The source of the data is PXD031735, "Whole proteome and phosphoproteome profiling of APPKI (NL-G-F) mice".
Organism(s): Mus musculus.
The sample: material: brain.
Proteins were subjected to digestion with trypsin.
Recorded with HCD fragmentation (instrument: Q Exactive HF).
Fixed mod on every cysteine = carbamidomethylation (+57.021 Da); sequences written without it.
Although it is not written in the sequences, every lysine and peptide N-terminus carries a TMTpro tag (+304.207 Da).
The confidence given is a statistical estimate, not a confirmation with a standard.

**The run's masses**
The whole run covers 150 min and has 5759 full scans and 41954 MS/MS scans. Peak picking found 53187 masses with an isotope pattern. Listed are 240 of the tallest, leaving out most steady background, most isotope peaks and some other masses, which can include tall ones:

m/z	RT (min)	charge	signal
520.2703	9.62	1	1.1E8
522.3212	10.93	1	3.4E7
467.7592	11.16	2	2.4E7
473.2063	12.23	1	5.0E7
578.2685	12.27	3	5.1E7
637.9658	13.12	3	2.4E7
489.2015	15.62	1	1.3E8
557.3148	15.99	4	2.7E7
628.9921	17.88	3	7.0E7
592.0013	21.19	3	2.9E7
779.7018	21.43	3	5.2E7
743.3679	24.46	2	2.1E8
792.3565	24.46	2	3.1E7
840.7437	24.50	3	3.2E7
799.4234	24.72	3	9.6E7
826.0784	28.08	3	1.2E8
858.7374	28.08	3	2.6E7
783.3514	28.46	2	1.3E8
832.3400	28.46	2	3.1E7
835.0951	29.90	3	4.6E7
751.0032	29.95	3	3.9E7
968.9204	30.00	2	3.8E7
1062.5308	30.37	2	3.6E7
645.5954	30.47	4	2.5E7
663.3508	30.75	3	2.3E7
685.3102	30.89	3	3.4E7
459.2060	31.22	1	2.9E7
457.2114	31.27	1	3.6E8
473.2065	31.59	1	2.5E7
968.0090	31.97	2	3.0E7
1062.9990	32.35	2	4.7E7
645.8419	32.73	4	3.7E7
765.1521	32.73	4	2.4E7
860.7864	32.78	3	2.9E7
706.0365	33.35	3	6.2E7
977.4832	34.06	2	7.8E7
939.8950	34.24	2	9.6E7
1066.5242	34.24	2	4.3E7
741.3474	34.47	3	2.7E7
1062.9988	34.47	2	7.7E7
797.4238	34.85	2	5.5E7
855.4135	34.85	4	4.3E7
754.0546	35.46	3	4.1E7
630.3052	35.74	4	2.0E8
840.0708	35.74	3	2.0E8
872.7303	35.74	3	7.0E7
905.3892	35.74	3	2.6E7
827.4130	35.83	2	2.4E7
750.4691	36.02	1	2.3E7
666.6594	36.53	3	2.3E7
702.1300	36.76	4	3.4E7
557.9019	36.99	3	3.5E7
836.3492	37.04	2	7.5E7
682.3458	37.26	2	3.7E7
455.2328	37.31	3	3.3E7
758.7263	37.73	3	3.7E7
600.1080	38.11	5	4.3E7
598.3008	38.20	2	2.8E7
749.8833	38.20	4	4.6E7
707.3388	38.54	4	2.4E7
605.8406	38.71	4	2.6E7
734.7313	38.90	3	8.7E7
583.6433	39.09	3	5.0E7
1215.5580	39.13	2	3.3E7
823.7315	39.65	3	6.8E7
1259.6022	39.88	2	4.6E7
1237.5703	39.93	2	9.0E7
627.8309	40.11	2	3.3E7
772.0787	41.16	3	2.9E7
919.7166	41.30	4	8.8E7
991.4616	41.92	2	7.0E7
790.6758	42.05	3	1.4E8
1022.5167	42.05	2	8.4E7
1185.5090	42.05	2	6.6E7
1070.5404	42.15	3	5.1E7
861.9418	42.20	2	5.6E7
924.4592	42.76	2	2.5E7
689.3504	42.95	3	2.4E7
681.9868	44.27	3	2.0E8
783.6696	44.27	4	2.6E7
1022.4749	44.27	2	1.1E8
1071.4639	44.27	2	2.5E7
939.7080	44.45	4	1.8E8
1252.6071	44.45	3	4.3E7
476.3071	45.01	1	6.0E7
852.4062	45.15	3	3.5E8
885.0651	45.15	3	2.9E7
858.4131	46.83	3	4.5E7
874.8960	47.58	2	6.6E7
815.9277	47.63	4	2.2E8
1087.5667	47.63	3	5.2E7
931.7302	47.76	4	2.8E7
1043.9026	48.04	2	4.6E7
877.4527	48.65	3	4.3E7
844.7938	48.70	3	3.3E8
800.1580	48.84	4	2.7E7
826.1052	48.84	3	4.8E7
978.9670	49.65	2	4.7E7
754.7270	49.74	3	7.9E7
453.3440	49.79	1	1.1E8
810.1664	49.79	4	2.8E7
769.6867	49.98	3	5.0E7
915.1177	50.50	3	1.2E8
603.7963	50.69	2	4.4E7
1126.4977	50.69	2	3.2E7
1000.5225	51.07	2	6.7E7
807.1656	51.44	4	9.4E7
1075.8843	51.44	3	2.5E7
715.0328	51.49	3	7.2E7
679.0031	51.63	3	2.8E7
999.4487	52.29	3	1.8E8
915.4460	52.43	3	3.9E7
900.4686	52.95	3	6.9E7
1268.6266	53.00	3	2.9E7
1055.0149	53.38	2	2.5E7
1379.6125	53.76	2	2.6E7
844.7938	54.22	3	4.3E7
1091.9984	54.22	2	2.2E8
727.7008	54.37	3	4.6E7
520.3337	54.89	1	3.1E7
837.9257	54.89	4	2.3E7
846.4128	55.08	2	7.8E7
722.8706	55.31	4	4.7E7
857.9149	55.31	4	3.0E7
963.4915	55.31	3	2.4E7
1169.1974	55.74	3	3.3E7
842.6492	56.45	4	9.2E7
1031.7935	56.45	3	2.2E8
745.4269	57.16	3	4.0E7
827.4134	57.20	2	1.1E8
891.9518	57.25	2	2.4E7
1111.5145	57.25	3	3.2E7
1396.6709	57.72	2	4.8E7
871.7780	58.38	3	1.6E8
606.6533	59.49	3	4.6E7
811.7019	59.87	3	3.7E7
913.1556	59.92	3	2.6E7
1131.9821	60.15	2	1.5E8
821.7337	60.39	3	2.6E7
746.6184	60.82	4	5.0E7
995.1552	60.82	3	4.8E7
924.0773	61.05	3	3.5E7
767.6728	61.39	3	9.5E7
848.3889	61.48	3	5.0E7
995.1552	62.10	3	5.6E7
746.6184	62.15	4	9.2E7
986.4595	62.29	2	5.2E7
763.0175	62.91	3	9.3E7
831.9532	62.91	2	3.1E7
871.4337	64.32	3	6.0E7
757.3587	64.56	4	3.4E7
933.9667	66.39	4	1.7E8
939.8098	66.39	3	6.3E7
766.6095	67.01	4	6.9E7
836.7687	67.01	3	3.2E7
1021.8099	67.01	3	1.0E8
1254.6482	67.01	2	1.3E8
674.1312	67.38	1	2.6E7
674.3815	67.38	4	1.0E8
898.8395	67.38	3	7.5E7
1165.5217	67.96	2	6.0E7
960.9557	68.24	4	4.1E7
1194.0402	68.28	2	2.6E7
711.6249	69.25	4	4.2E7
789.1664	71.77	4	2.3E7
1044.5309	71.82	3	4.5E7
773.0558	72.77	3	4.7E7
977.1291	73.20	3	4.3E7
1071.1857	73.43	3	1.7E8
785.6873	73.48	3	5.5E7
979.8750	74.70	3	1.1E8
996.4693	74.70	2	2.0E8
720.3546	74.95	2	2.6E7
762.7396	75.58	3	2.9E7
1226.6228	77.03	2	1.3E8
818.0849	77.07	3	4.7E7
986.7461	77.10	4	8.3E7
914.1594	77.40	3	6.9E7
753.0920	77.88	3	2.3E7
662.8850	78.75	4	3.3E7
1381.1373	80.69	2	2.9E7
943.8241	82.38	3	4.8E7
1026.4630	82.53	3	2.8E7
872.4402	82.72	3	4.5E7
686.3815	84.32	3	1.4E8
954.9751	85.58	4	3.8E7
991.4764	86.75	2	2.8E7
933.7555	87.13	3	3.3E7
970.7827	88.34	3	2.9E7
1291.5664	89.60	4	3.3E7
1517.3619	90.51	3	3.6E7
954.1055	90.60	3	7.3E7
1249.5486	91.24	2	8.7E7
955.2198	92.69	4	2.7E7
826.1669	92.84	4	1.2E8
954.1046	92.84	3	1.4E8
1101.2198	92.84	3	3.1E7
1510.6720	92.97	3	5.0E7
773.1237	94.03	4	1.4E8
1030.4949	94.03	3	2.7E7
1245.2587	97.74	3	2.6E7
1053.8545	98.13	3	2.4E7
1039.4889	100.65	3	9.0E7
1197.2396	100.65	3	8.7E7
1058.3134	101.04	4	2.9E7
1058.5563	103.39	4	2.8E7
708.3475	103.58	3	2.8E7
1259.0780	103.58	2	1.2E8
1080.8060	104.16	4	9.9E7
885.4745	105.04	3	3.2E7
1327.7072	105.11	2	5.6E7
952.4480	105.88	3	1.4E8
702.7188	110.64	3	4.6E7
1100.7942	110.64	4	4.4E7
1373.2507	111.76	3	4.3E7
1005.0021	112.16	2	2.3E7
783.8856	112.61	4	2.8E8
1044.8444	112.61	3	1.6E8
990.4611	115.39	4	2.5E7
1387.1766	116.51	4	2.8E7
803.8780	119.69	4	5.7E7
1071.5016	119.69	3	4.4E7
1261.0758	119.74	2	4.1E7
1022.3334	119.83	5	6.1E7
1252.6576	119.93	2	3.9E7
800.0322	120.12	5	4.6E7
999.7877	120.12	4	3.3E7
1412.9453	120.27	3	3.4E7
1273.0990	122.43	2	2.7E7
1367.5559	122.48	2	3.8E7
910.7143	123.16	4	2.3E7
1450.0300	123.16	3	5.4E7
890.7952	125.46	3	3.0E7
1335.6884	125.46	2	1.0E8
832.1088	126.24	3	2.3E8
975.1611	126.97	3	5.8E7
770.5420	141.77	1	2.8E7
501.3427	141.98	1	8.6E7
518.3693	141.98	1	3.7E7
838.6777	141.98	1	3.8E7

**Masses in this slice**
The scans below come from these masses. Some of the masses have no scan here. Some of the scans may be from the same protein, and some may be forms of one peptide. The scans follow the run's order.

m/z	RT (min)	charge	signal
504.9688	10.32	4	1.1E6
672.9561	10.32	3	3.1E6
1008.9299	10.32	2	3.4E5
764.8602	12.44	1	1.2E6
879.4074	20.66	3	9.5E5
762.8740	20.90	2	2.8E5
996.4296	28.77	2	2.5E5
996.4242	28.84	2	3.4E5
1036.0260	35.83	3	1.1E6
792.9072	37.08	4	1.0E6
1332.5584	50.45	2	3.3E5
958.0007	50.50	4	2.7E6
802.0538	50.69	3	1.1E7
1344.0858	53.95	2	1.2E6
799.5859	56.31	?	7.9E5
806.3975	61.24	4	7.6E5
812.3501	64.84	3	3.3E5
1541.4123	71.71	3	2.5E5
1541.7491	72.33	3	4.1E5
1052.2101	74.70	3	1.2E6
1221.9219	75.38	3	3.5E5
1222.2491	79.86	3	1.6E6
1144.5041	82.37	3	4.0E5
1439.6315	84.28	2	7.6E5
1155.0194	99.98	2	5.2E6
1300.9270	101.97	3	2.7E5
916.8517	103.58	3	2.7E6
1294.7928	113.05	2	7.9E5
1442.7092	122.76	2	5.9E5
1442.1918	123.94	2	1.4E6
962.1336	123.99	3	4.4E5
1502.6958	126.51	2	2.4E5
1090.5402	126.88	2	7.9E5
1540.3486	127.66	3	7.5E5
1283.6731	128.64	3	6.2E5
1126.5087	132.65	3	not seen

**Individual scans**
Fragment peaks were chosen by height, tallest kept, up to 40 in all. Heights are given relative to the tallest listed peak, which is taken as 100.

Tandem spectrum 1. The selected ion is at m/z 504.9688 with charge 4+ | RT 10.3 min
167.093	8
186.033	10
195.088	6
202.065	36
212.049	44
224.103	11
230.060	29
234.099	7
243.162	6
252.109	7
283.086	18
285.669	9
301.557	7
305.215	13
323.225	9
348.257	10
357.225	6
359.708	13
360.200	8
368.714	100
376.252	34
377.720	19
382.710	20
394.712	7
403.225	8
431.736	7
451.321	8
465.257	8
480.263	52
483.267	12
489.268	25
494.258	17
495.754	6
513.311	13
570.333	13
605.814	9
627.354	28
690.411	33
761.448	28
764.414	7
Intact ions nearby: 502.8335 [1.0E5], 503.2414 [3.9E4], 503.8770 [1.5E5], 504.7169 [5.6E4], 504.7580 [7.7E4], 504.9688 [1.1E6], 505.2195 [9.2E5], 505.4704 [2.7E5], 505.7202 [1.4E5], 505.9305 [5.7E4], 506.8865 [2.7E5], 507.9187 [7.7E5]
Proposed peptides: {"AHGGHPGS(ph)PRGS(ph)LS(ph)R": "fairly high, 95%"}
What each peak is: 252.109 = internal HGG; 285.669 = b(3)++; 305.215 = whole tag; 348.257 = a(1); 357.225 = y(3)-H3PO4; 376.252 = b(1); 382.710 = b(5)++; 494.258 = b(8)-H3PO4++; 513.311 = b(2); 570.333 = b(3); 627.354 = b(4); 764.414 = b(5)

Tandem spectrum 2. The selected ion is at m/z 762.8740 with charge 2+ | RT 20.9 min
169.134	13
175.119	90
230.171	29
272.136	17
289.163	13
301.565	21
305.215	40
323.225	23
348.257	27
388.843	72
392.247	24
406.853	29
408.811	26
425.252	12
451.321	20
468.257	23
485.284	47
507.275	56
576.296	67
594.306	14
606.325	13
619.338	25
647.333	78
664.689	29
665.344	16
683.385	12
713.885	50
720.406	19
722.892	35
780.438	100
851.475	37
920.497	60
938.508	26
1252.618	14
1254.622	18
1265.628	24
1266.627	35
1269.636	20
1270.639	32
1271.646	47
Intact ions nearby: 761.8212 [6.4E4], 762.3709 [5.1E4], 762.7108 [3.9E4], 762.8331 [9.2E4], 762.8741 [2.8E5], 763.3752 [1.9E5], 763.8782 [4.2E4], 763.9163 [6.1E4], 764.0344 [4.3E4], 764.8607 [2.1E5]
Proposed peptides: {"SDS(ph)APPTPVNR": "high, 98%"}
What each peak is: 175.119 = y(1); 272.136 = y(2)-NH3; 289.163 = y(2); 305.215 = whole tag; 392.247 = b(1); 468.257 = y(4)-NH3; 485.284 = y(4); 507.275 = b(2); 576.296 = b(3)-H3PO4; 606.325 = internal PPTPVN; 647.333 = b(4)-H3PO4; 683.385 = y(6); 713.885 = parent-H3PO4++; 780.438 = y(7); 851.475 = y(8); 920.497 = y(9)-H3PO4

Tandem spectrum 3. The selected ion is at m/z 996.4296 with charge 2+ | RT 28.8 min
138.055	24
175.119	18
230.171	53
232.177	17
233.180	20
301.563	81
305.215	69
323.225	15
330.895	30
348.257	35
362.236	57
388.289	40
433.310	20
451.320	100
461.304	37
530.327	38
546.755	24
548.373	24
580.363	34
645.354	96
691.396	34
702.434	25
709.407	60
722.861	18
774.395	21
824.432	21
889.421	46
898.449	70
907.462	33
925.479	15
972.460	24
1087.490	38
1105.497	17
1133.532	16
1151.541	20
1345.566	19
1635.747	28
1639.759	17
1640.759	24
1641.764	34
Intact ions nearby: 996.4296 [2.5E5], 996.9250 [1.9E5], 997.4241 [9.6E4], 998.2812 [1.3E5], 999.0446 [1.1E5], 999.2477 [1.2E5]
Proposed peptides: {"GVS(ph)DEDT(ph)DEEK": "fairly high, 90%"}
What each peak is: 305.215 = whole tag; 362.236 = b(1); 433.310 = a(2); 451.320 = y(1); 461.304 = b(2); 530.327 = b(3)-H3PO4; 580.363 = y(2); 645.354 = b(4)-H3PO4; 691.396 = y(3)-H2O; 709.407 = y(3); 774.395 = b(5)-H3PO4; 824.432 = y(4); 889.421 = b(6)-H3PO4; 907.462 = y(5)-H3PO4; 1151.541 = y(7)-H3PO4

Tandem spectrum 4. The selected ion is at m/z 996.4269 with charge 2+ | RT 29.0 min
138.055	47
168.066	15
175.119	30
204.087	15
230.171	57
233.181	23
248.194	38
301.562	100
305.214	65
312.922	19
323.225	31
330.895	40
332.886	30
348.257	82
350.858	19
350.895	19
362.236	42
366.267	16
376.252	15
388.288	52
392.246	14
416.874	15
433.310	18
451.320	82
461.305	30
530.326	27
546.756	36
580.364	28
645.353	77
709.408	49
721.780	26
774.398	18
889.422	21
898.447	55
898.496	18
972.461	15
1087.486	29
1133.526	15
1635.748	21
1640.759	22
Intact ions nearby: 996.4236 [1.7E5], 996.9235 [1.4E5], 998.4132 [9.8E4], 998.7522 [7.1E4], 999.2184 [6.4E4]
The same precursor as scan 3 and at about the same time. Shared peaks include that scan's b(1), b(2), y(1), y(2) and y(3).
Proposed peptides: {"GVS(ph)DEDT(ph)DEEK": "high, 99%"}
What each peak is: 305.214 = whole tag; 362.236 = b(1); 433.310 = a(2); 451.320 = y(1); 461.305 = b(2); 530.326 = b(3)-H3PO4; 580.364 = y(2); 645.353 = b(4)-H3PO4; 709.408 = y(3); 774.398 = b(5)-H3PO4; 889.422 = b(6)-H3PO4

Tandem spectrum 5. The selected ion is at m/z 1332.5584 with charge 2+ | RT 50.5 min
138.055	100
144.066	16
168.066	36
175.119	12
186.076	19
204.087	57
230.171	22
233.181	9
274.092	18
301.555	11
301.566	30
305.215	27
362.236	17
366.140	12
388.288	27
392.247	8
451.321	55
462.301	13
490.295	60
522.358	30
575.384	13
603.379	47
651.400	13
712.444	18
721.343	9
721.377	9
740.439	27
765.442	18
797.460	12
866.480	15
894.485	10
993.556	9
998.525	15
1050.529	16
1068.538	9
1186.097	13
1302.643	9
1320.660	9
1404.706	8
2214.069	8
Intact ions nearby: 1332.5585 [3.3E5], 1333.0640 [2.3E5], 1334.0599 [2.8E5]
Proposed peptides: {"GQLHGS(ph)S(ph)DES(ph)EVENEAK": "fairly high, 95%"}
What each peak is: 305.215 = whole tag; 362.236 = b(1); 451.321 = y(1); 462.301 = a(2); 490.295 = b(2); 522.358 = y(2); 575.384 = a(3); 603.379 = b(3); 651.400 = y(3); 712.444 = a(4); 740.439 = b(4); 765.442 = y(4); 797.460 = b(5); 866.480 = b(6)-H3PO4; 894.485 = y(5); 993.556 = y(6); 1320.660 = y(9)-H3PO4

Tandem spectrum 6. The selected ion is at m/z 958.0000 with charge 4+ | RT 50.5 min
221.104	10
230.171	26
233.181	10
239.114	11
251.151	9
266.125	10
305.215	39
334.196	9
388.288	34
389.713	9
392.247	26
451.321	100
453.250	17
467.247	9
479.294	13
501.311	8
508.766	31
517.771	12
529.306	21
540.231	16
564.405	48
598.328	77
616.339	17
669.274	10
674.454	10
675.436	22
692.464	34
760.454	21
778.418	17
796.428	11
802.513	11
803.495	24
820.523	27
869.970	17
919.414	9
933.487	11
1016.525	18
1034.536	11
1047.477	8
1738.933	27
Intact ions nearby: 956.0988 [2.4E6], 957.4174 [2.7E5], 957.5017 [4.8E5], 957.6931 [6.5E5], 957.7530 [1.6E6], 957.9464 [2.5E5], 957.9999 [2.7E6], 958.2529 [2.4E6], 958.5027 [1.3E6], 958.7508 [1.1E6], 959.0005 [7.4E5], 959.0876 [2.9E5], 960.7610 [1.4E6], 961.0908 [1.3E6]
Proposed peptides: {"SHSPT(ph)HTPTPETKPPTEDELHQQIK at M+1": "medium, 70%", "SHS(ph)PTHTPTPETKPPTEDELHQQIK at M+1": "very low, 25%", "SHSPTHT(ph)PTPETKPPTEDELHQQIK at M+1": "very low, 5%"}
The fragments leave the site open.
What each peak is (top candidate): 221.104 = internal HT-H2O; 239.114 = internal HT; 251.151 = internal LH; 266.125 = internal HQ; 305.215 = whole tag; 392.247 = b(1); 451.321 = y(1); 467.247 = b(6)-H3PO4++; 479.294 = y(5)++; 501.311 = a(2); 517.771 = b(7)-H3PO4++; 529.306 = b(2); 540.231 = internal PPTED; 564.405 = y(2); 598.328 = b(3)-H2O; 616.339 = b(3); 669.274 = internal PPTEDE; 674.454 = y(3)-H2O; 675.436 = y(3)-NH3; 692.464 = y(3); 760.454 = internal PETK; 796.428 = b(5)-H3PO4; 802.513 = y(4)-H2O; 803.495 = y(4)-NH3; 820.523 = y(4); 869.970 = y(12)++; 933.487 = b(6)-H3PO4; 1034.536 = b(7)-H3PO4; 1738.933 = y(12)

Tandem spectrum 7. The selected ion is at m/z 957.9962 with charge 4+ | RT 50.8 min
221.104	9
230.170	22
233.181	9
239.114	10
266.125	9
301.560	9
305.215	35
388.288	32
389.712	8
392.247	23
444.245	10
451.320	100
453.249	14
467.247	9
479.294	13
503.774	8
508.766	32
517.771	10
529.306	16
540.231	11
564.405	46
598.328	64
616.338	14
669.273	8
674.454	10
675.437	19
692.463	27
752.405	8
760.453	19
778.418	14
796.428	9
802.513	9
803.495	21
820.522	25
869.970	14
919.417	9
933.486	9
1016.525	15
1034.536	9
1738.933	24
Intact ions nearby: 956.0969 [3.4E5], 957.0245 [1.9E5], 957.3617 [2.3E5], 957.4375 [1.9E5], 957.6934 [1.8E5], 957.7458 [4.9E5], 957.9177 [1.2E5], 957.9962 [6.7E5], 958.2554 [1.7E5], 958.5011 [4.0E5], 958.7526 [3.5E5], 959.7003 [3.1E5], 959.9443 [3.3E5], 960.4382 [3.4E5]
Proposed peptides: {"SHSPT(ph)HTPTPETKPPTEDELHQQIK at M+1": "medium, 70%", "SHS(ph)PTHTPTPETKPPTEDELHQQIK at M+1": "very low, 25%", "SHSPTHT(ph)PTPETKPPTEDELHQQIK at M+1": "very low, 5%"}
The fragments leave the site open.
What each peak is (top candidate): 221.104 = internal HT-H2O; 239.114 = internal HT; 266.125 = internal HQ; 305.215 = whole tag; 392.247 = b(1); 451.320 = y(1); 467.247 = b(6)-H3PO4++; 479.294 = y(5)++; 517.771 = b(7)-H3PO4++; 529.306 = b(2); 540.231 = internal PPTED; 564.405 = y(2); 598.328 = b(3)-H2O; 616.338 = b(3); 669.273 = internal PPTEDE; 674.454 = y(3)-H2O; 675.437 = y(3)-NH3; 692.463 = y(3); 760.453 = internal PETK; 796.428 = b(5)-H3PO4; 802.513 = y(4)-H2O; 803.495 = y(4)-NH3; 820.522 = y(4); 869.970 = y(12)++; 933.486 = b(6)-H3PO4; 1034.536 = b(7)-H3PO4; 1738.933 = y(12)

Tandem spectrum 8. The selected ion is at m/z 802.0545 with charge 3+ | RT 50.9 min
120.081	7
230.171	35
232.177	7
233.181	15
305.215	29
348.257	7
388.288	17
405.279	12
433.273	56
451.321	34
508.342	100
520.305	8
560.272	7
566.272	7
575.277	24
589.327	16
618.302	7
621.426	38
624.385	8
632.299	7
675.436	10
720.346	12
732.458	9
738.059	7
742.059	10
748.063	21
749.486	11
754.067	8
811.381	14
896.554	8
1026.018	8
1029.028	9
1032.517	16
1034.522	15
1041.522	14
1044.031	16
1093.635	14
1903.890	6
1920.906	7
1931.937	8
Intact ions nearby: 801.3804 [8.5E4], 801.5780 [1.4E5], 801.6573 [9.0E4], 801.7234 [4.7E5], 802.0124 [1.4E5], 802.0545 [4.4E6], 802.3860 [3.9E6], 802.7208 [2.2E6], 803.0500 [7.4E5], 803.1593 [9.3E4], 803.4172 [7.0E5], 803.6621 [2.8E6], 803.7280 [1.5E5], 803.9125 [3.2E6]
Proposed peptides: {"QSS(ph)SSRDDNM(ox)FQIGK": "low, 60%", "QSSSS(ph)RDDNM(ox)FQIGK": "very low, 20%", "QSSS(ph)SRDDNM(ox)FQIGK": "very low, 15%"}
The fragments leave the site open.
What each peak is (top candidate): 120.081 = Imm-F; 305.215 = whole tag; 405.279 = a(1); 433.273 = b(1); 451.321 = y(1); 508.342 = y(2); 520.305 = b(2); 575.277 = b(8)-H3PO4++; 589.327 = b(3)-H3PO4; 621.426 = y(3); 632.299 = b(9)-H3PO4++; 732.458 = y(4)-NH3; 749.486 = y(4); 896.554 = y(5); 1034.522 = b(7)-H3PO4; 1093.635 = y(7)-CH4SO

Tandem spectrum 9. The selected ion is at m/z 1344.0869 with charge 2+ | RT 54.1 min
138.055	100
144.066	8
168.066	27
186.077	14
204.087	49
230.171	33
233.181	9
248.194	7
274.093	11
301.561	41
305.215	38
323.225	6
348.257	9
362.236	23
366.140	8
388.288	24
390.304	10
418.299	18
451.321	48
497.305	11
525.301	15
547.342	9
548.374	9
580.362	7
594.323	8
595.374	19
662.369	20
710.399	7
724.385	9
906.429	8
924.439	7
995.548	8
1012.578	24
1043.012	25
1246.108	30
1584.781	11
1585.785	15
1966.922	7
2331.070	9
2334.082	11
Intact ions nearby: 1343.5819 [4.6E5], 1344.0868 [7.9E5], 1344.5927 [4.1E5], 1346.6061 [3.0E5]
Proposed peptides: {"GYS(ph)S(ph)QDAEEQDREFEK at M+1": "fairly high, 90%"}
What each peak is: 305.215 = whole tag; 362.236 = b(1); 451.321 = y(1); 497.305 = a(2); 525.301 = b(2); 580.362 = y(2); 594.323 = b(3)-H3PO4; 710.399 = y(3)-NH3; 995.548 = y(5)-NH3; 1012.578 = y(5); 1584.781 = y(10); 1585.785 = y(10) M+1

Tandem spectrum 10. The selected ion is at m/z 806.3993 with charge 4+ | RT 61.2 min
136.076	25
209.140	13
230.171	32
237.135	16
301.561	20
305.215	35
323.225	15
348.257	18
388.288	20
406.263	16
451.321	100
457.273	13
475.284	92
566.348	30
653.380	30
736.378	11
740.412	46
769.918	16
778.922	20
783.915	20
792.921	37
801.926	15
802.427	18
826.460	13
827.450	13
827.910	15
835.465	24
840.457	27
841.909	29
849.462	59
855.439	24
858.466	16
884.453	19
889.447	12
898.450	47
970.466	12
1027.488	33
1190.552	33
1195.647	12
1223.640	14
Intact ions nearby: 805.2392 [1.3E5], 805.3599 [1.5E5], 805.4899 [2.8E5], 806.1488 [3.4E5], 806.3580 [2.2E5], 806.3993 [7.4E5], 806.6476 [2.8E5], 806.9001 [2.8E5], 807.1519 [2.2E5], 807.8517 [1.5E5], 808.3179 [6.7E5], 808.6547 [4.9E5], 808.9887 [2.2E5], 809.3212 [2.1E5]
Proposed peptides: {"TS(ph)PTSGEGTRPGGIIHVYGDDSSDK at M+1": "fairly high, 90%"}
What each peak is: 136.076 = Imm-Y; 209.140 = internal HV-CO; 237.135 = internal HV; 305.215 = whole tag; 406.263 = b(1); 451.321 = y(1); 475.284 = b(2)-H3PO4; 566.348 = y(2); 653.380 = y(3); 736.378 = b(13)-H3PO4++; 740.412 = y(4); 792.921 = b(14)-H3PO4++; 841.909 = b(14)++; 849.462 = b(15)-H3PO4++; 855.439 = y(5); 889.447 = b(15)-H2O++; 898.450 = b(15)++; 970.466 = y(6); 1027.488 = y(7); 1190.552 = y(8)

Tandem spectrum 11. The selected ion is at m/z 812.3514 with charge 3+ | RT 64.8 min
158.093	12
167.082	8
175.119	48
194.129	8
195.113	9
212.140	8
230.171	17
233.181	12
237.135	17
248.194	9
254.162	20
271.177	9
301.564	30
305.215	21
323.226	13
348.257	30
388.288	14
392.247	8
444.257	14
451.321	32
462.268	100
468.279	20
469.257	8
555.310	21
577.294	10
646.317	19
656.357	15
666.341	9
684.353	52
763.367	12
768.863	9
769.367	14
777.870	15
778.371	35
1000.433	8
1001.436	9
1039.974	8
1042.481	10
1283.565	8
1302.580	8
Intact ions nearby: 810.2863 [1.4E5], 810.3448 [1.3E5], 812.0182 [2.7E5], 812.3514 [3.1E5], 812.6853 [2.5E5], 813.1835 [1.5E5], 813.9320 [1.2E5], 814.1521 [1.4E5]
Proposed peptides: {"YSEPRPWS(ph)STDS(ph)DSSLR at M+1": "very low, 35%", "YSEPRPWSS(ph)TDS(ph)DSSLR at M+1": "very low, 35%", "YSEPRPWSST(ph)DS(ph)DSSLR at M+1": "very low, 15%"}
The fragments leave the site open.
What each peak is (top candidate): 158.093 = y(1)-NH3; 175.119 = y(1); 254.162 = internal PR; 271.177 = y(2)-NH3; 305.215 = whole tag; 444.257 = y(4)-H2O; 462.268 = y(4); 468.279 = b(1); 469.257 = b(5)++; 555.310 = b(2); 577.294 = y(5); 646.317 = y(6)-H3PO4; 656.357 = a(3); 666.341 = b(3)-H2O; 684.353 = b(3)

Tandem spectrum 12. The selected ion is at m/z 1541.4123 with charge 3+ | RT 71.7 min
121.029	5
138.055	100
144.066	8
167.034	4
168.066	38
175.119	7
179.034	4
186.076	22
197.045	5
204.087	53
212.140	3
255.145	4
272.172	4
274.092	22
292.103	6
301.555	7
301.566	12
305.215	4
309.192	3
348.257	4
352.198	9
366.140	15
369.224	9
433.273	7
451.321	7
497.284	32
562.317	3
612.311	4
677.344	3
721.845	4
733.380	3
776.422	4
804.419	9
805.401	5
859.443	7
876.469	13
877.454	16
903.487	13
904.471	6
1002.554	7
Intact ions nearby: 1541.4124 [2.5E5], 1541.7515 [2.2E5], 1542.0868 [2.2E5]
Proposed peptides: {"QENGAVVPLQAGDGEEGPAPQPHS(ph)PPS(ph)TKTPPAN(deam)GAPPR": "fairly high, 90%"}
What each peak is: 175.119 = y(1); 255.145 = y(2)-NH3; 272.172 = y(2); 305.215 = whole tag; 352.198 = y(3)-NH3; 369.224 = y(3); 433.273 = b(1); 497.284 = y(5); 562.317 = b(2); 612.311 = y(6); 733.380 = b(4); 776.422 = a(5); 804.419 = b(5); 877.454 = y(9); 903.487 = b(6); 1002.554 = b(7)

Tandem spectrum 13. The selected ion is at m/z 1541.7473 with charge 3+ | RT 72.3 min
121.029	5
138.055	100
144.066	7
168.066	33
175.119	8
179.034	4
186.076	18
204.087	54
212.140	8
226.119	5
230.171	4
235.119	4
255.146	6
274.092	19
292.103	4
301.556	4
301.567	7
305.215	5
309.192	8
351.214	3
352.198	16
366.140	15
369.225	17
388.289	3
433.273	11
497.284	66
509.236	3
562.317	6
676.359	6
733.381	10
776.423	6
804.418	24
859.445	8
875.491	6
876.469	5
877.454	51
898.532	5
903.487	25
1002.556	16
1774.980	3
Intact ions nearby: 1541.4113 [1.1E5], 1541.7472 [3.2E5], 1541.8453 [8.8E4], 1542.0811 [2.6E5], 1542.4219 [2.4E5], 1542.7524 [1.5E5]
Proposed peptides: {"QENGAVVPLQAGDGEEGPAPQPHS(ph)PPSTKT(ph)PPAN(deam)GAPPR at M+1": "fairly high, 90%"}
What each peak is: 175.119 = y(1); 226.119 = internal PQ; 235.119 = internal PH; 255.146 = y(2)-NH3; 305.215 = whole tag; 351.214 = y(3)-H2O; 352.198 = y(3)-NH3; 369.225 = y(3); 433.273 = b(1); 497.284 = y(5); 509.236 = internal PPAN(deam)GA; 562.317 = b(2); 676.359 = b(3); 733.381 = b(4); 776.423 = a(5); 804.418 = b(5); 875.491 = a(6); 877.454 = y(9); 903.487 = b(6); 1002.556 = b(7); 1774.980 = y(15)-H3PO4

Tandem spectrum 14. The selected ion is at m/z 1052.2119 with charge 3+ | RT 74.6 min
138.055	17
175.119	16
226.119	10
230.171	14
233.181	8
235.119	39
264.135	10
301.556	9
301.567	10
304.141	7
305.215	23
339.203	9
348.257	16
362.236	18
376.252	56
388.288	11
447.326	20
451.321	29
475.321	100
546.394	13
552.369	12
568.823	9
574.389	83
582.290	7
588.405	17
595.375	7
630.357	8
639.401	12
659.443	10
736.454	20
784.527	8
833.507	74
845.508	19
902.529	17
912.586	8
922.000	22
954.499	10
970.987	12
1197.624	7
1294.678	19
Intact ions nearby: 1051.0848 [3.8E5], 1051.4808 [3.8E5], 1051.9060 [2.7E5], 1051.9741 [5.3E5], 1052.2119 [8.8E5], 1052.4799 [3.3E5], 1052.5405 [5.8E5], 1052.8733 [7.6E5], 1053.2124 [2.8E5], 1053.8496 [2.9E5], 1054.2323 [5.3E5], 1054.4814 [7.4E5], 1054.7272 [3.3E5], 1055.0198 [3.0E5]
Proposed peptides: {"AVVPLQAGDGEEGPAPQPHS(ph)PPSTK": "high, 99%"}
What each peak is: 226.119 = internal PQ; 235.119 = internal PH; 305.215 = whole tag; 339.203 = internal PLQ; 348.257 = a(1); 376.252 = b(1); 447.326 = a(2); 451.321 = y(1); 475.321 = b(2); 546.394 = a(3); 552.369 = y(2); 568.823 = y(8)-H3PO4++; 574.389 = b(3); 582.290 = internal PLQAGD; 639.401 = y(3); 736.454 = y(4); 784.527 = b(5); 833.507 = y(5); 902.529 = y(6)-H3PO4; 912.586 = b(6)

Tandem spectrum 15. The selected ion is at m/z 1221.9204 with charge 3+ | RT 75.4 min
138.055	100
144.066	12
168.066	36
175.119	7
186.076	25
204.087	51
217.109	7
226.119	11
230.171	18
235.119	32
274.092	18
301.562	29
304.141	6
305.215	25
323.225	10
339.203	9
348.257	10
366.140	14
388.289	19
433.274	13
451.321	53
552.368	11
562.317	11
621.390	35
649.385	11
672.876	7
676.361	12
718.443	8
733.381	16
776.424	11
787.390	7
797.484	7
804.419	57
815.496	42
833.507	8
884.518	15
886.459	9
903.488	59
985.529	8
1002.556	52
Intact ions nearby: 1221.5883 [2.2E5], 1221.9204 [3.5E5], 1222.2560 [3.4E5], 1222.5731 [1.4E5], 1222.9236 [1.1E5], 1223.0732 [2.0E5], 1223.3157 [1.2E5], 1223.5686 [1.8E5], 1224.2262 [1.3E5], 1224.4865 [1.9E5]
Proposed peptides: {"QENGAVVPLQAGDGEEGPAPQPHS(ph)PPS(ph)TK at M+1": "medium, 65%", "QENGAVVPLQAGDGEEGPAPQPHS(ph)PPST(ph)K at M+1": "very low, 20%"}
The fragments leave the site open.
What each peak is (top candidate): 226.119 = internal PQ; 235.119 = internal PH; 305.215 = whole tag; 339.203 = internal PLQ; 433.274 = b(1); 451.321 = y(1); 552.368 = y(2); 562.317 = b(2); 621.390 = y(3)-H3PO4; 676.361 = b(3); 718.443 = y(4)-H3PO4; 733.381 = b(4); 776.424 = a(5); 787.390 = b(5)-NH3; 804.419 = b(5); 815.496 = y(5)-H3PO4; 886.459 = b(6)-NH3; 903.488 = b(6); 985.529 = b(7)-NH3; 1002.556 = b(7)

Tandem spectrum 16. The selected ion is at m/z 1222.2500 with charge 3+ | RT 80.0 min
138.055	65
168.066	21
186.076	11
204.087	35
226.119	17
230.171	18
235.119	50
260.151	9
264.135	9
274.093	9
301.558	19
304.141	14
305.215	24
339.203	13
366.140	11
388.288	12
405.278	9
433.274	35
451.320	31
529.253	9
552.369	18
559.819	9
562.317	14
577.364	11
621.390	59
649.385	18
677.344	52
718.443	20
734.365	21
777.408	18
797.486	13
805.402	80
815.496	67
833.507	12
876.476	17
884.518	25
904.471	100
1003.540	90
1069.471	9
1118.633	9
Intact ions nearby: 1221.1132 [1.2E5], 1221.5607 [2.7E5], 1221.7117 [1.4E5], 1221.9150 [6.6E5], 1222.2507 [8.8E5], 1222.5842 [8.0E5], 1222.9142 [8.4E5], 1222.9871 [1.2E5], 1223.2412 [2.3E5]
Proposed peptides: {"QEN(deam)GAVVPLQAGDGEEGPAPQPHS(ph)PPS(ph)TK at M+1": "fairly high, 90%"}
What each peak is: 226.119 = internal PQ; 235.119 = internal PH; 305.215 = whole tag; 339.203 = internal PLQ; 405.278 = a(1); 433.274 = b(1); 451.320 = y(1); 552.369 = y(2); 562.317 = b(2); 621.390 = y(3)-H3PO4; 677.344 = b(3); 718.443 = y(4)-H3PO4; 734.365 = b(4); 777.408 = a(5); 805.402 = b(5); 815.496 = y(5)-H3PO4; 876.476 = a(6); 904.471 = b(6); 1003.540 = b(7)

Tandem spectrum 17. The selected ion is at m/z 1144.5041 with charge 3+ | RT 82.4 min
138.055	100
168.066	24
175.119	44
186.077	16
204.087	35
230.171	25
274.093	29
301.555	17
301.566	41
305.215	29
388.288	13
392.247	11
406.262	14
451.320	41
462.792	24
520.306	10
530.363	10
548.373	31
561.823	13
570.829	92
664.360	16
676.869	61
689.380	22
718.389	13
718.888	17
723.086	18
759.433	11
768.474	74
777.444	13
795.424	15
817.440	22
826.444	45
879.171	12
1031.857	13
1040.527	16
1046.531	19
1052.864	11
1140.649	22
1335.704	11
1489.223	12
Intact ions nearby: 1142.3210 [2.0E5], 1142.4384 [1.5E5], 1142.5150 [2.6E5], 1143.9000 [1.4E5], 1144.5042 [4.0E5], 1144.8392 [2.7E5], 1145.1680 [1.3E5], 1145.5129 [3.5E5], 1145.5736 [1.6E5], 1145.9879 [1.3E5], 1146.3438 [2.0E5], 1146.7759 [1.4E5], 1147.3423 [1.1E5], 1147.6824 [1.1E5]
Proposed peptides: {"TNSGIS(ph)S(ph)ASGGSTEPTT(ph)PDSERPAQALLR": "very low, 20%", "TNSGIS(ph)SASGGS(ph)TEPTT(ph)PDSERPAQALLR": "very low, 15%", "TNSGIS(ph)SAS(ph)GGSTEPTT(ph)PDSERPAQALLR": "very low, 10%", "TNSGIS(ph)SASGGST(ph)EPTT(ph)PDSERPAQALLR": "very low, 10%"}
The fragments leave the site open.
What each peak is (top candidate): 175.119 = y(1); 305.215 = whole tag; 406.262 = b(1); 462.792 = y(8)++; 520.306 = b(2); 561.823 = y(10)-H2O++; 570.829 = y(10)++; 664.360 = b(4); 676.869 = y(12)++; 718.389 = y(13)-H3PO4++; 718.888 = y(13)-H3PO4++ M+1; 759.433 = b(5)-H2O; 768.474 = y(7); 777.444 = b(5); 817.440 = y(15)-H3PO4++; 1140.649 = y(10); 1335.704 = y(12)-NH3

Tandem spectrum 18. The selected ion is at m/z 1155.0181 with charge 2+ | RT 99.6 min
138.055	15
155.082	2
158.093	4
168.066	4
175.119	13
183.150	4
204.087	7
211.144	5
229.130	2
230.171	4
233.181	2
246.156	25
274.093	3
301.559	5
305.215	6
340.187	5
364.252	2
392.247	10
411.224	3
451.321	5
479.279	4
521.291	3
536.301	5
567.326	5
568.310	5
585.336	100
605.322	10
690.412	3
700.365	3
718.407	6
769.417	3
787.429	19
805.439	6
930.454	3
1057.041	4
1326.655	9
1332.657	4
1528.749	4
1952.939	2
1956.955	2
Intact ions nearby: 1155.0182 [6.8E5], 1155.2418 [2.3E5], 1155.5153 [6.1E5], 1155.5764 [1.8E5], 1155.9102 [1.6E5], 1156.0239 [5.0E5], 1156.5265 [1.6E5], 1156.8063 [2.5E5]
Proposed peptides: {"SSGS(ph)LS(ph)PGLETEDPLEAR": "high, 98%"}
What each peak is: 155.082 = internal PG; 158.093 = y(1)-NH3; 175.119 = y(1); 183.150 = internal PL-CO; 211.144 = internal PL; 229.130 = y(2)-NH3; 246.156 = y(2); 305.215 = whole tag; 340.187 = internal PLE; 364.252 = a(1); 392.247 = b(1); 411.224 = internal PLEA; 479.279 = b(2); 536.301 = b(3); 567.326 = y(5)-H2O; 568.310 = y(5)-NH3; 585.336 = y(5); 605.322 = b(4)-H3PO4; 700.365 = y(6); 718.407 = b(5)-H3PO4; 930.454 = y(8); 1326.655 = y(12)

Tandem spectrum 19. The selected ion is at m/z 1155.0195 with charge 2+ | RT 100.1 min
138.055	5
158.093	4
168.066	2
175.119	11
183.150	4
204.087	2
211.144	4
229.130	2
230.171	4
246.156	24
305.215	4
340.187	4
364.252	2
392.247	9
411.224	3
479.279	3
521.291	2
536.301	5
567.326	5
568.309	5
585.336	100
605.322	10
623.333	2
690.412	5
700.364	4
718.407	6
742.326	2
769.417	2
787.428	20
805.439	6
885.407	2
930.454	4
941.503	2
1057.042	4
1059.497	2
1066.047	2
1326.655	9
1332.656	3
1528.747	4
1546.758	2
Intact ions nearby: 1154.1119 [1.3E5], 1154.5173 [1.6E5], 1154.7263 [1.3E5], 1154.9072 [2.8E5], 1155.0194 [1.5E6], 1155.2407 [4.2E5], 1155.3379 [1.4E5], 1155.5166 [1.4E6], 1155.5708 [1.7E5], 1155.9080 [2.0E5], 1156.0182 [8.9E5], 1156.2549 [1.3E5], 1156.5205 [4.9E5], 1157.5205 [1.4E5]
The same precursor as scan 18. Shared peaks include scan 18's b(2), b(3), y(1), y(2), y(5), y(6), y(8) and y(12).
Proposed peptides: {"SSGS(ph)LS(ph)PGLETEDPLEAR": "high, 99%"}
What each peak is: 158.093 = y(1)-NH3; 175.119 = y(1); 183.150 = internal PL-CO; 211.144 = internal PL; 229.130 = y(2)-NH3; 246.156 = y(2); 305.215 = whole tag; 340.187 = internal PLE; 364.252 = a(1); 392.247 = b(1); 411.224 = internal PLEA; 479.279 = b(2); 536.301 = b(3); 567.326 = y(5)-H2O; 568.309 = y(5)-NH3; 585.336 = y(5); 605.322 = b(4)-H3PO4; 700.364 = y(6); 718.407 = b(5)-H3PO4; 885.407 = b(6)-H3PO4; 930.454 = y(8); 1059.497 = y(9); 1326.655 = y(12)

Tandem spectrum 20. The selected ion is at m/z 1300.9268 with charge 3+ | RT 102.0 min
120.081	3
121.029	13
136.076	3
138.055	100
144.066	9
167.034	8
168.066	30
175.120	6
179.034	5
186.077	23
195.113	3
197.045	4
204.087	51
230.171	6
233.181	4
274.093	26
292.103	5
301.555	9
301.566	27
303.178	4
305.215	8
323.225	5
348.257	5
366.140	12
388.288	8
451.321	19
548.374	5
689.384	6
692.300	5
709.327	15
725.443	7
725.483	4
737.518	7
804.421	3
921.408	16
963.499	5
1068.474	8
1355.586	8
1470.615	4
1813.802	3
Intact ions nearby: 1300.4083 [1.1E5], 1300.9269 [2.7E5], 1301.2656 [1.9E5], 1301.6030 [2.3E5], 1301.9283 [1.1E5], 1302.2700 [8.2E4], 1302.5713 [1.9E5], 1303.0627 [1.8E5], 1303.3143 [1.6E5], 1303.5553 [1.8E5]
Proposed peptides: {"KGSQM(ox)STDTM(ox)VS(ph)NPVFDASEFPDNYEAGR": "very low, 20%", "KGSQM(ox)S(ph)TDTM(ox)VSNPVFDASEFPDNYEAGR": "very low, 20%", "KGS(ph)QM(ox)STDTM(ox)VSNPVFDASEFPDNYEAGR": "very low, 20%", "KGSQM(ox)ST(ph)DTM(ox)VSNPVFDASEFPDNYEAGR": "very low, 15%"}
The fragments leave the site open.
What each peak is (top candidate): 120.081 = Imm-F; 136.076 = Imm-Y; 175.120 = y(1); 303.178 = y(3); 305.215 = whole tag; 692.300 = y(6)-NH3; 709.327 = y(6); 737.518 = b(1); 921.408 = y(8); 1068.474 = y(9); 1355.586 = y(12); 1470.615 = y(13); 1813.802 = y(16)

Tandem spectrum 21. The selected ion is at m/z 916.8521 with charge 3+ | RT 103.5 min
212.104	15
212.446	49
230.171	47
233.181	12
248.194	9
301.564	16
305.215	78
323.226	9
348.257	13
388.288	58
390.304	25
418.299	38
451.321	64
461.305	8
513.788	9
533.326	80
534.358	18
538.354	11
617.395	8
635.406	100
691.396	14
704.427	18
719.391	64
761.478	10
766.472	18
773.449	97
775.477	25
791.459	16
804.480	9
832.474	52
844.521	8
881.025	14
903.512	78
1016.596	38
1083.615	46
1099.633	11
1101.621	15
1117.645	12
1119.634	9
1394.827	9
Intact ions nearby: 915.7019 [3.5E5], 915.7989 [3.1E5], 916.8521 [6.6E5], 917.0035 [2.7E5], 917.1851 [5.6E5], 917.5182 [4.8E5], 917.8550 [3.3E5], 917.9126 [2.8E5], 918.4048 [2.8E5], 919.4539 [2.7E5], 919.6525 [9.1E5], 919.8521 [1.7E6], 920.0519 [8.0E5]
Proposed peptides: {"LDGELAITKPNVSS(ph)PSK": "fairly high, 95%"}
What each peak is: 212.104 = internal PN; 305.215 = whole tag; 390.304 = a(1); 418.299 = b(1); 451.321 = y(1); 533.326 = b(2); 534.358 = internal TK; 538.354 = y(2); 617.395 = y(3)-H2O; 635.406 = y(3); 691.396 = a(4); 704.427 = y(4)-H3PO4; 719.391 = b(4); 766.472 = b(9)-H2O++; 775.477 = b(9)++; 791.459 = y(5)-H3PO4; 804.480 = a(5); 832.474 = b(5); 881.025 = b(11)++; 903.512 = b(6); 1016.596 = b(7); 1099.633 = b(8)-H2O; 1101.621 = y(8)-H3PO4; 1117.645 = b(8)

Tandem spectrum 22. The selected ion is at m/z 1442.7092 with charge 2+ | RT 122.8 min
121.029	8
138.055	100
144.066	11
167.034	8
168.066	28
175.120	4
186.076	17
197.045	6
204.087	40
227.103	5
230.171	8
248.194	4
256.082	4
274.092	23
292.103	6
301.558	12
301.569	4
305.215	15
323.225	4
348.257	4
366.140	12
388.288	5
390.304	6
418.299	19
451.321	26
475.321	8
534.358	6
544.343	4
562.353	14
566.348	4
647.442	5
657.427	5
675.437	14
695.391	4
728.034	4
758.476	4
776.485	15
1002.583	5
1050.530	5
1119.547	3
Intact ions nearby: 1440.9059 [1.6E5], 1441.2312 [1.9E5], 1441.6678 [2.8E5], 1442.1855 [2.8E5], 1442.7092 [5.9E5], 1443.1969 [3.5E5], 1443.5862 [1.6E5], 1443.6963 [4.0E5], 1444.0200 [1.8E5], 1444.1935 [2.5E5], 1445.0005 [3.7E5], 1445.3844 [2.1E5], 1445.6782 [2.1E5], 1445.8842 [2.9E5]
Proposed peptides: {"LGSLTPEIVST(ph)PSS(ph)PEEEDK at M+1": "low, 40%", "LGSLTPEIVS(ph)TPSS(ph)PEEEDK at M+1": "very low, 20%", "LGSLTPEIVSTPS(ph)S(ph)PEEEDK at M+1": "very low, 15%"}
The fragments leave the site open.
What each peak is (top candidate): 305.215 = whole tag; 390.304 = a(1); 418.299 = b(1); 451.321 = y(1); 475.321 = b(2); 534.358 = a(3); 544.343 = b(3)-H2O; 562.353 = b(3); 566.348 = y(2); 647.442 = a(4); 657.427 = b(4)-H2O; 675.437 = b(4); 695.391 = y(3); 758.476 = b(5)-H2O; 776.485 = b(5); 1002.583 = b(7); 1050.530 = y(6); 1119.547 = y(7)-H3PO4

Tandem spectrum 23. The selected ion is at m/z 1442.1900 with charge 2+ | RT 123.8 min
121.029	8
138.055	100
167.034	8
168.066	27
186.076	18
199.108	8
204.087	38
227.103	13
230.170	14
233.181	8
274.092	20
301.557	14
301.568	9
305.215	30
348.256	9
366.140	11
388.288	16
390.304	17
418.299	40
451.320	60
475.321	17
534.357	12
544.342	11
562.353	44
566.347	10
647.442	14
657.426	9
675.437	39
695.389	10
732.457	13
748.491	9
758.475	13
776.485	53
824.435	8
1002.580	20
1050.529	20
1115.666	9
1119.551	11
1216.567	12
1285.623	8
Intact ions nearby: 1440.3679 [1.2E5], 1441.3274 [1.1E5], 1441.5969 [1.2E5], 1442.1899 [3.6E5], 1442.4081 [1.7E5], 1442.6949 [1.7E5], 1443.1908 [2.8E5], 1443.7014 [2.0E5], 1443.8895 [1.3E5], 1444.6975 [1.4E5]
Proposed peptides: {"LGSLTPEIVS(ph)TPSS(ph)PEEEDK": "low, 40%", "LGSLTPEIVST(ph)PSS(ph)PEEEDK": "very low, 35%", "LGSLTPEIVSTPS(ph)S(ph)PEEEDK": "very low, 15%"}
The fragments leave the site open.
What each peak is (top candidate): 199.108 = internal TP; 227.103 = internal PE; 305.215 = whole tag; 390.304 = a(1); 418.299 = b(1); 451.320 = y(1); 475.321 = b(2); 534.357 = a(3); 544.342 = b(3)-H2O; 562.353 = b(3); 566.347 = y(2); 647.442 = a(4); 657.426 = b(4)-H2O; 675.437 = b(4); 695.389 = y(3); 748.491 = a(5); 758.475 = b(5)-H2O; 776.485 = b(5); 824.435 = y(4); 1002.580 = b(7); 1050.529 = y(6); 1115.666 = b(8); 1119.551 = y(7)-H3PO4

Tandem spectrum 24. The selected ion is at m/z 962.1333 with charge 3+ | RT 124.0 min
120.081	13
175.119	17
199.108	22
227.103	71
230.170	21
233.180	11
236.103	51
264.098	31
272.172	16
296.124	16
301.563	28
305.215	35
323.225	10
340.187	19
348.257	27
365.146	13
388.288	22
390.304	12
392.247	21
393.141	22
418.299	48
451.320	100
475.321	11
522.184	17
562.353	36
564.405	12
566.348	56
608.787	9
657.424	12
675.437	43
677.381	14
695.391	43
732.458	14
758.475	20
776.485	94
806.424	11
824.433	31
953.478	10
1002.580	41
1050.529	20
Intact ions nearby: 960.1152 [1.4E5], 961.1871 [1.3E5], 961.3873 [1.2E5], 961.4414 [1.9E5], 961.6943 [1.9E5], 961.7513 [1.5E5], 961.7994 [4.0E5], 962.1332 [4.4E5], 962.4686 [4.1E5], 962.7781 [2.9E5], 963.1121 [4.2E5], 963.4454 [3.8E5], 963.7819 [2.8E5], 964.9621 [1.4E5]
Proposed peptides: {"LGSLTPEIVST(ph)PSS(ph)PEEEDK at M+1": "low, 40%", "LGSLTPEIVS(ph)T(ph)PSSPEEEDK at M+1": "very low, 15%", "LGSLTPEIVS(ph)TPSS(ph)PEEEDK at M+1": "very low, 15%", "LGSLTPEIVSTPS(ph)S(ph)PEEEDK at M+1": "very low, 15%"}
The fragments leave the site open.
What each peak is (top candidate): 199.108 = internal TP; 227.103 = internal PE; 305.215 = whole tag; 340.187 = internal PEI; 390.304 = a(1); 418.299 = b(1); 451.320 = y(1); 475.321 = b(2); 562.353 = b(3); 566.348 = y(2); 657.424 = b(4)-H2O; 675.437 = b(4); 677.381 = y(3)-H2O; 695.391 = y(3); 758.475 = b(5)-H2O; 776.485 = b(5); 806.424 = y(4)-H2O; 824.433 = y(4); 953.478 = y(5); 1002.580 = b(7); 1050.529 = y(6)

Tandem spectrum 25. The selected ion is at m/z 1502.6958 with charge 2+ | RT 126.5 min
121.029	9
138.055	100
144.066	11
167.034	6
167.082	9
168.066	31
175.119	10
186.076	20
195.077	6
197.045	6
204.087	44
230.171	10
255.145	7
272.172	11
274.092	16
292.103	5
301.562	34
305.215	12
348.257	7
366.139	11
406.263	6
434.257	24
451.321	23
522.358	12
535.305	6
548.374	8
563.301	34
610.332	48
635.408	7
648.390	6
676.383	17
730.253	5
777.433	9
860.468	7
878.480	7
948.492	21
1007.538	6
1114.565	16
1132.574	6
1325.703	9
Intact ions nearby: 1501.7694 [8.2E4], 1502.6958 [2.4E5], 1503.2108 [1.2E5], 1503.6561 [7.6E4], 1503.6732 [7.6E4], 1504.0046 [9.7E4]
Proposed peptides: {"EEITTFIDET(ph)PLPSPTAS(ph)PGPSPR at M+1": "medium, 70%", "EEITTFIDET(ph)PLPSPT(ph)ASPGPSPR at M+1": "very low, 5%"}
The fragments leave the site open.
What each peak is (top candidate): 175.119 = y(1); 255.145 = y(2)-NH3; 272.172 = y(2); 305.215 = whole tag; 406.263 = a(1); 434.257 = b(1); 535.305 = a(2); 563.301 = b(2); 610.332 = y(6); 648.390 = a(3); 676.383 = b(3); 777.433 = b(4); 860.468 = b(5)-H2O; 878.480 = b(5); 948.492 = y(10)-H3PO4; 1007.538 = b(6)-H2O; 1132.574 = y(12)-H3PO4

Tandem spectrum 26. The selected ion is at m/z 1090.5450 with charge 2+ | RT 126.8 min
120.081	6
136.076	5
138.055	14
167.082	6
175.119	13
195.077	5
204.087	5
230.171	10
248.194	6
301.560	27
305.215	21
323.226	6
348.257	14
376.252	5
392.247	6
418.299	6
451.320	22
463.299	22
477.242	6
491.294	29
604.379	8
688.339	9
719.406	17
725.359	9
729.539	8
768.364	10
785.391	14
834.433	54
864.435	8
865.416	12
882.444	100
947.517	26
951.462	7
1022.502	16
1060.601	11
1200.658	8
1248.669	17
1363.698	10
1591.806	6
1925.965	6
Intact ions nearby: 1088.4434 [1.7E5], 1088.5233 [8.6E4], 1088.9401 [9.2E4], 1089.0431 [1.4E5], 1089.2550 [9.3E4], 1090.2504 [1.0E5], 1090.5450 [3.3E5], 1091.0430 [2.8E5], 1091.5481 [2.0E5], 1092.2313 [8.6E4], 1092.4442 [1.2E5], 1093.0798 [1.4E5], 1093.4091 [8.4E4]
Proposed peptides: {"WLDDLLAS(ph)PPPNSGSAR": "high, 99%"}
What each peak is: 175.119 = y(1); 305.215 = whole tag; 463.299 = a(1); 477.242 = y(5); 491.294 = b(1); 604.379 = b(2); 688.339 = y(7); 719.406 = b(3); 768.364 = y(8)-NH3; 785.391 = y(8); 834.433 = b(4); 864.435 = y(9)-H2O; 865.416 = y(9)-NH3; 882.444 = y(9); 947.517 = b(5); 951.462 = y(10)-H3PO4; 1022.502 = y(11)-H3PO4; 1060.601 = b(6); 1200.658 = b(8)-H3PO4; 1248.669 = y(13)-H3PO4; 1363.698 = y(14)-H3PO4; 1591.806 = y(16)-H3PO4

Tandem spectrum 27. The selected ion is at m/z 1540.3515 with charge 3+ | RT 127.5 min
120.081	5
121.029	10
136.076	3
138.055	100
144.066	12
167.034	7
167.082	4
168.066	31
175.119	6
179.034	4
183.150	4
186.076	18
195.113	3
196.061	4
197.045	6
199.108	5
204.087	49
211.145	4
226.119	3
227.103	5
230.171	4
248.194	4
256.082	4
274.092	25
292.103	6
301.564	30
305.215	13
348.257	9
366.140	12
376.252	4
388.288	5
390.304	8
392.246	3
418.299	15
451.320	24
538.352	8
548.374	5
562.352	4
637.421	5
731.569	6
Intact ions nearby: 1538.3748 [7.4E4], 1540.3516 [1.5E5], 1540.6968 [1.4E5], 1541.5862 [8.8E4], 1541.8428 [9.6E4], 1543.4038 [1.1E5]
Proposed peptides: {"LPQSGSQSSM(ox)IPS(ph)PPEDDEEEDNDEPLLS(ph)GFGDVSK at M+2": "very low, 15%", "LPQSGSQS(ph)SM(ox)IPSPPEDDEEEDNDEPLLS(ph)GFGDVSK at M+2": "very low, 5%", "LPQSGS(ph)QSSM(ox)IPSPPEDDEEEDNDEPLLS(ph)GFGDVSK at M+2": "very low, 5%", "LPQSGSQS(ph)SM(ox)IPS(ph)PPEDDEEEDNDEPLLSGFGDVSK at M+2": "very low, 5%"}
The fragments leave the site open.
What each peak is (top candidate): 120.081 = Imm-F; 305.215 = whole tag; 390.304 = a(1); 418.299 = b(1); 451.320 = y(1); 538.352 = y(2); 637.421 = y(3)

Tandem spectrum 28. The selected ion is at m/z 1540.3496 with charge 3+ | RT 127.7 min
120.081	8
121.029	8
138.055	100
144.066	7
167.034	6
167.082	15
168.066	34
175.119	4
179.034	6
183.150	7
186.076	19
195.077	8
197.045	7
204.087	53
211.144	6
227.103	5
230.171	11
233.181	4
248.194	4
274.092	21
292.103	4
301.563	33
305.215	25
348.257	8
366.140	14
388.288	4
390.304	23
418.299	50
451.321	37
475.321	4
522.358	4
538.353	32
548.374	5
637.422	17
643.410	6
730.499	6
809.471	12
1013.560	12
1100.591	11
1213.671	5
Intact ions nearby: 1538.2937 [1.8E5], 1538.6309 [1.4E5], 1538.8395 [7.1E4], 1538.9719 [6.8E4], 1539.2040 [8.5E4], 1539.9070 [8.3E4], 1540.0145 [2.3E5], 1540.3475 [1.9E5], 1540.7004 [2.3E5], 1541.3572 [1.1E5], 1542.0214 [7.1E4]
Proposed peptides: {"LPQS(ph)GSQSSM(ox)IPS(ph)PPEDDEEEDNDEPLLSGFGDVSK at M+2": "very low, 20%", "LPQSGS(ph)QSSM(ox)IPS(ph)PPEDDEEEDNDEPLLSGFGDVSK at M+2": "very low, 20%", "LPQSGSQS(ph)SM(ox)IPS(ph)PPEDDEEEDNDEPLLSGFGDVSK at M+2": "very low, 15%", "LPQSGSQSS(ph)M(ox)IPS(ph)PPEDDEEEDNDEPLLSGFGDVSK at M+2": "very low, 10%"}
The fragments leave the site open.
What each peak is (top candidate): 120.081 = Imm-F; 305.215 = whole tag; 390.304 = a(1); 418.299 = b(1); 451.321 = y(1); 538.353 = y(2); 637.422 = y(3); 643.410 = b(3); 809.471 = y(5); 1013.560 = y(7); 1100.591 = y(8); 1213.671 = y(9)

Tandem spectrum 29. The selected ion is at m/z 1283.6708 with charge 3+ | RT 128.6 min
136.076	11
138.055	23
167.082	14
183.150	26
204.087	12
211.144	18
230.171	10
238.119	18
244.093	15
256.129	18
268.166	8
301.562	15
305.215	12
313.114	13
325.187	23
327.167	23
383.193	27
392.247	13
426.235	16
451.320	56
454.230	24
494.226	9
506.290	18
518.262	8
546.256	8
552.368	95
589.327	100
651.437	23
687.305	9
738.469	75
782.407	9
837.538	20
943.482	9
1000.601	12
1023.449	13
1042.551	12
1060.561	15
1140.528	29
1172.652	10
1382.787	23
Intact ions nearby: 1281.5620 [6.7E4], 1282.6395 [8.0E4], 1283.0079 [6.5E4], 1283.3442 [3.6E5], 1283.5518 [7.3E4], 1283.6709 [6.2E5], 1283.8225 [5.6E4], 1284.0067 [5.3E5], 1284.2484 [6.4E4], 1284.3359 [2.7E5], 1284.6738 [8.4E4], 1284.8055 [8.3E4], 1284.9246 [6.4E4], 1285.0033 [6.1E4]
Proposed peptides: {"SNT(ph)PTSSVPSAAVTPLNESLQPLGDYVSVTK at M+1": "fairly high, 85%"}
What each peak is: 136.076 = Imm-Y; 183.150 = internal PL-CO; 211.144 = internal PL; 238.119 = internal PSA-H2O; 244.093 = internal NE; 256.129 = internal PSA; 268.166 = internal PLG; 305.215 = whole tag; 325.187 = internal PLN; 327.167 = internal PSAA; 383.193 = internal PLGD; 392.247 = b(1); 426.235 = internal TPLN; 451.320 = y(1); 454.230 = internal PLNE; 506.290 = b(2); 546.256 = internal PLGDY; 552.368 = y(2); 589.327 = b(3)-H3PO4; 651.437 = y(3); 687.305 = b(3); 738.469 = y(4); 837.538 = y(5); 1000.601 = y(6); 1060.561 = b(8)-H3PO4; 1140.528 = b(8)-H2O; 1172.652 = y(8); 1382.787 = y(10)

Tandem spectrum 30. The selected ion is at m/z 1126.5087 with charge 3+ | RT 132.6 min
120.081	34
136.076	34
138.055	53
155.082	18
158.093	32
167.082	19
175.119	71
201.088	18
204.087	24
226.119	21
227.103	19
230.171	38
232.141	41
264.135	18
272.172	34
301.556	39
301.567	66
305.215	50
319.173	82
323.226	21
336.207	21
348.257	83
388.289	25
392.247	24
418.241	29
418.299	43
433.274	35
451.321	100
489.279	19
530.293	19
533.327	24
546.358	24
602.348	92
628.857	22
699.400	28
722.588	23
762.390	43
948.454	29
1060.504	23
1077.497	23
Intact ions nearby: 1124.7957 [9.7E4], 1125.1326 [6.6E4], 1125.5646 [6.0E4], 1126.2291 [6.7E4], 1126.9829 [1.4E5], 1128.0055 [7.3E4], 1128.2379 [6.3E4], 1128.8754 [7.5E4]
Proposed peptides: {"LDS(ph)PPPS(ph)PITEASEAAEAAEADSWAVSGR at M+2": "fairly high, 85%"}
What each peak is: 158.093 = y(1)-NH3; 175.119 = y(1); 232.141 = y(2); 305.215 = whole tag; 319.173 = y(3); 418.241 = y(4); 418.299 = b(1); 489.279 = y(5); 533.327 = b(2); 602.348 = b(3)-H3PO4; 699.400 = b(4)-H3PO4; 762.390 = y(7); 948.454 = y(9); 1060.504 = b(7)-H3PO4; 1077.497 = y(10)

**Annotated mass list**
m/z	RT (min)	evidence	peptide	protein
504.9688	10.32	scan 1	AHGGHPGS(ph)PRGS(ph)LS(ph)R	Prrt2
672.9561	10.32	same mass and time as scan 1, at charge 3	AHGGHPGS(ph)PRGS(ph)LS(ph)R	Prrt2
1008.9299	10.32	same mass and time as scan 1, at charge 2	AHGGHPGS(ph)PRGS(ph)LS(ph)R	Prrt2
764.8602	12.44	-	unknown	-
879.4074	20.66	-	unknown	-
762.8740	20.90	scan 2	SDS(ph)APPTPVNR	Ralgapb
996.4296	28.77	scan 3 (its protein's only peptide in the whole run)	GVS(ph)DEDT(ph)DEEK	Rabgap1 (rests on one peptide)
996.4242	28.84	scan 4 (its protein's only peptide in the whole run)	GVS(ph)DEDT(ph)DEEK	Rabgap1 (rests on one peptide)
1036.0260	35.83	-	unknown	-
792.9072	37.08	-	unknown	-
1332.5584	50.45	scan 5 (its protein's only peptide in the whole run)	GQLHGS(ph)S(ph)DES(ph)EVENEAK	Utp18 (rests on one peptide)
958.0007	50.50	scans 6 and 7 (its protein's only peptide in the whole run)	SHSPT(ph)HTPTPETKPPTEDELHQQIK at M+1 (site uncertain)	Rgs7 (rests on one peptide)
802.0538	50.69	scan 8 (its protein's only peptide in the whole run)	QSS(ph)SSRDDNM(ox)FQIGK (site uncertain)	Sub1 (rests on one peptide)
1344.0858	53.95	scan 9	GYS(ph)S(ph)QDAEEQDREFEK at M+1	Tnks1bp1
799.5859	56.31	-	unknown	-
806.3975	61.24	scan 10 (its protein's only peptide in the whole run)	TS(ph)PTSGEGTRPGGIIHVYGDDSSDK at M+1	Mapk8ip3 (rests on one peptide)
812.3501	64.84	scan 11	YSEPRPWS(ph)STDS(ph)DSSLR at M+1 (site uncertain)	a variant or close relative of R3hdm2
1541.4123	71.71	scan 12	QENGAVVPLQAGDGEEGPAPQPHS(ph)PPS(ph)TKTPPAN(deam)GAPPR	Prrt2
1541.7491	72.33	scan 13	QENGAVVPLQAGDGEEGPAPQPHS(ph)PPSTKT(ph)PPAN(deam)GAPPR at M+1	Prrt2
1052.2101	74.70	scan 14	AVVPLQAGDGEEGPAPQPHS(ph)PPSTK	Prrt2
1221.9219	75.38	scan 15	QENGAVVPLQAGDGEEGPAPQPHS(ph)PPS(ph)TK at M+1 (site uncertain)	Prrt2
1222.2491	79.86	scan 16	QEN(deam)GAVVPLQAGDGEEGPAPQPHS(ph)PPS(ph)TK at M+1	Prrt2
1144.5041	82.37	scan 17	TNSGIS(ph)S(ph)ASGGSTEPTT(ph)PDSERPAQALLR (only a guess)	Ralgapb, if the peptide is right
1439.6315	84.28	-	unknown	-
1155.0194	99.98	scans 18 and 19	SSGS(ph)LS(ph)PGLETEDPLEAR	Tnks1bp1
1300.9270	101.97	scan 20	KGSQM(ox)STDTM(ox)VS(ph)NPVFDASEFPDNYEAGR (only a guess)	Ralgapb, if the peptide is right
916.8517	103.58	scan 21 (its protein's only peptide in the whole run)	LDGELAITKPNVSS(ph)PSK	Ehbp1 (rests on one peptide)
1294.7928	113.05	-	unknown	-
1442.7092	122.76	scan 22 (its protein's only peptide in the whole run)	LGSLTPEIVST(ph)PSS(ph)PEEEDK at M+1 (only a guess)	Ubxn2b, if the peptide is right (rests on one peptide)
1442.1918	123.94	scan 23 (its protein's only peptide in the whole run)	LGSLTPEIVS(ph)TPSS(ph)PEEEDK (site uncertain)	Ubxn2b (rests on one peptide)
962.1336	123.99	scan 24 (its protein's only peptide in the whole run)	LGSLTPEIVST(ph)PSS(ph)PEEEDK at M+1 (site uncertain)	Ubxn2b (rests on one peptide)
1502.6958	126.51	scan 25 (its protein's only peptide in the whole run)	EEITTFIDET(ph)PLPSPTAS(ph)PGPSPR at M+1 (uncertain)	Gpr162, if the peptide is right (rests on one peptide)
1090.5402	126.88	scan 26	WLDDLLAS(ph)PPPNSGSAR	Tnks1bp1
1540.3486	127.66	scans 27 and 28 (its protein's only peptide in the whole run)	LPQS(ph)GSQSSM(ox)IPS(ph)PPEDDEEEDNDEPLLSGFGDVSK at M+2 (only a guess)	Rabgap1, if the peptide is right (rests on one peptide)
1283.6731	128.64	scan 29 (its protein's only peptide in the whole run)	SNT(ph)PTSSVPSAAVTPLNESLQPLGDYVSVTK at M+1	Mapk8ip3 (rests on one peptide)
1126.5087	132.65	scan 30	LDS(ph)PPPS(ph)PITEASEAAEAAEADSWAVSGR at M+2	Tnks1bp1

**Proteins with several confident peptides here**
- Scans 1, 12, 13, 14, 15 and 16: 4 peptides of Proline-rich transmembrane protein 2 (Prrt2, E9PUL5). These scans cover residues 185-223 and 237-251 of its 346 residues.
- Scans 9, 18, 19, 26 and 30: 4 peptides of 182 kDa tankyrase-1-binding protein (Tnks1bp1, P58871). These scans cover residues 494-522, 685-701, 909-924 and 1370-1387 of its 1720 residues.
- Scans 10 and 29: 2 peptides of C-Jun-amino-terminal kinase-interacting protein 3 (Mapk8ip3, Q9ESN9). These scans cover residues 274-304 and 1191-1215 of its 1337 residues.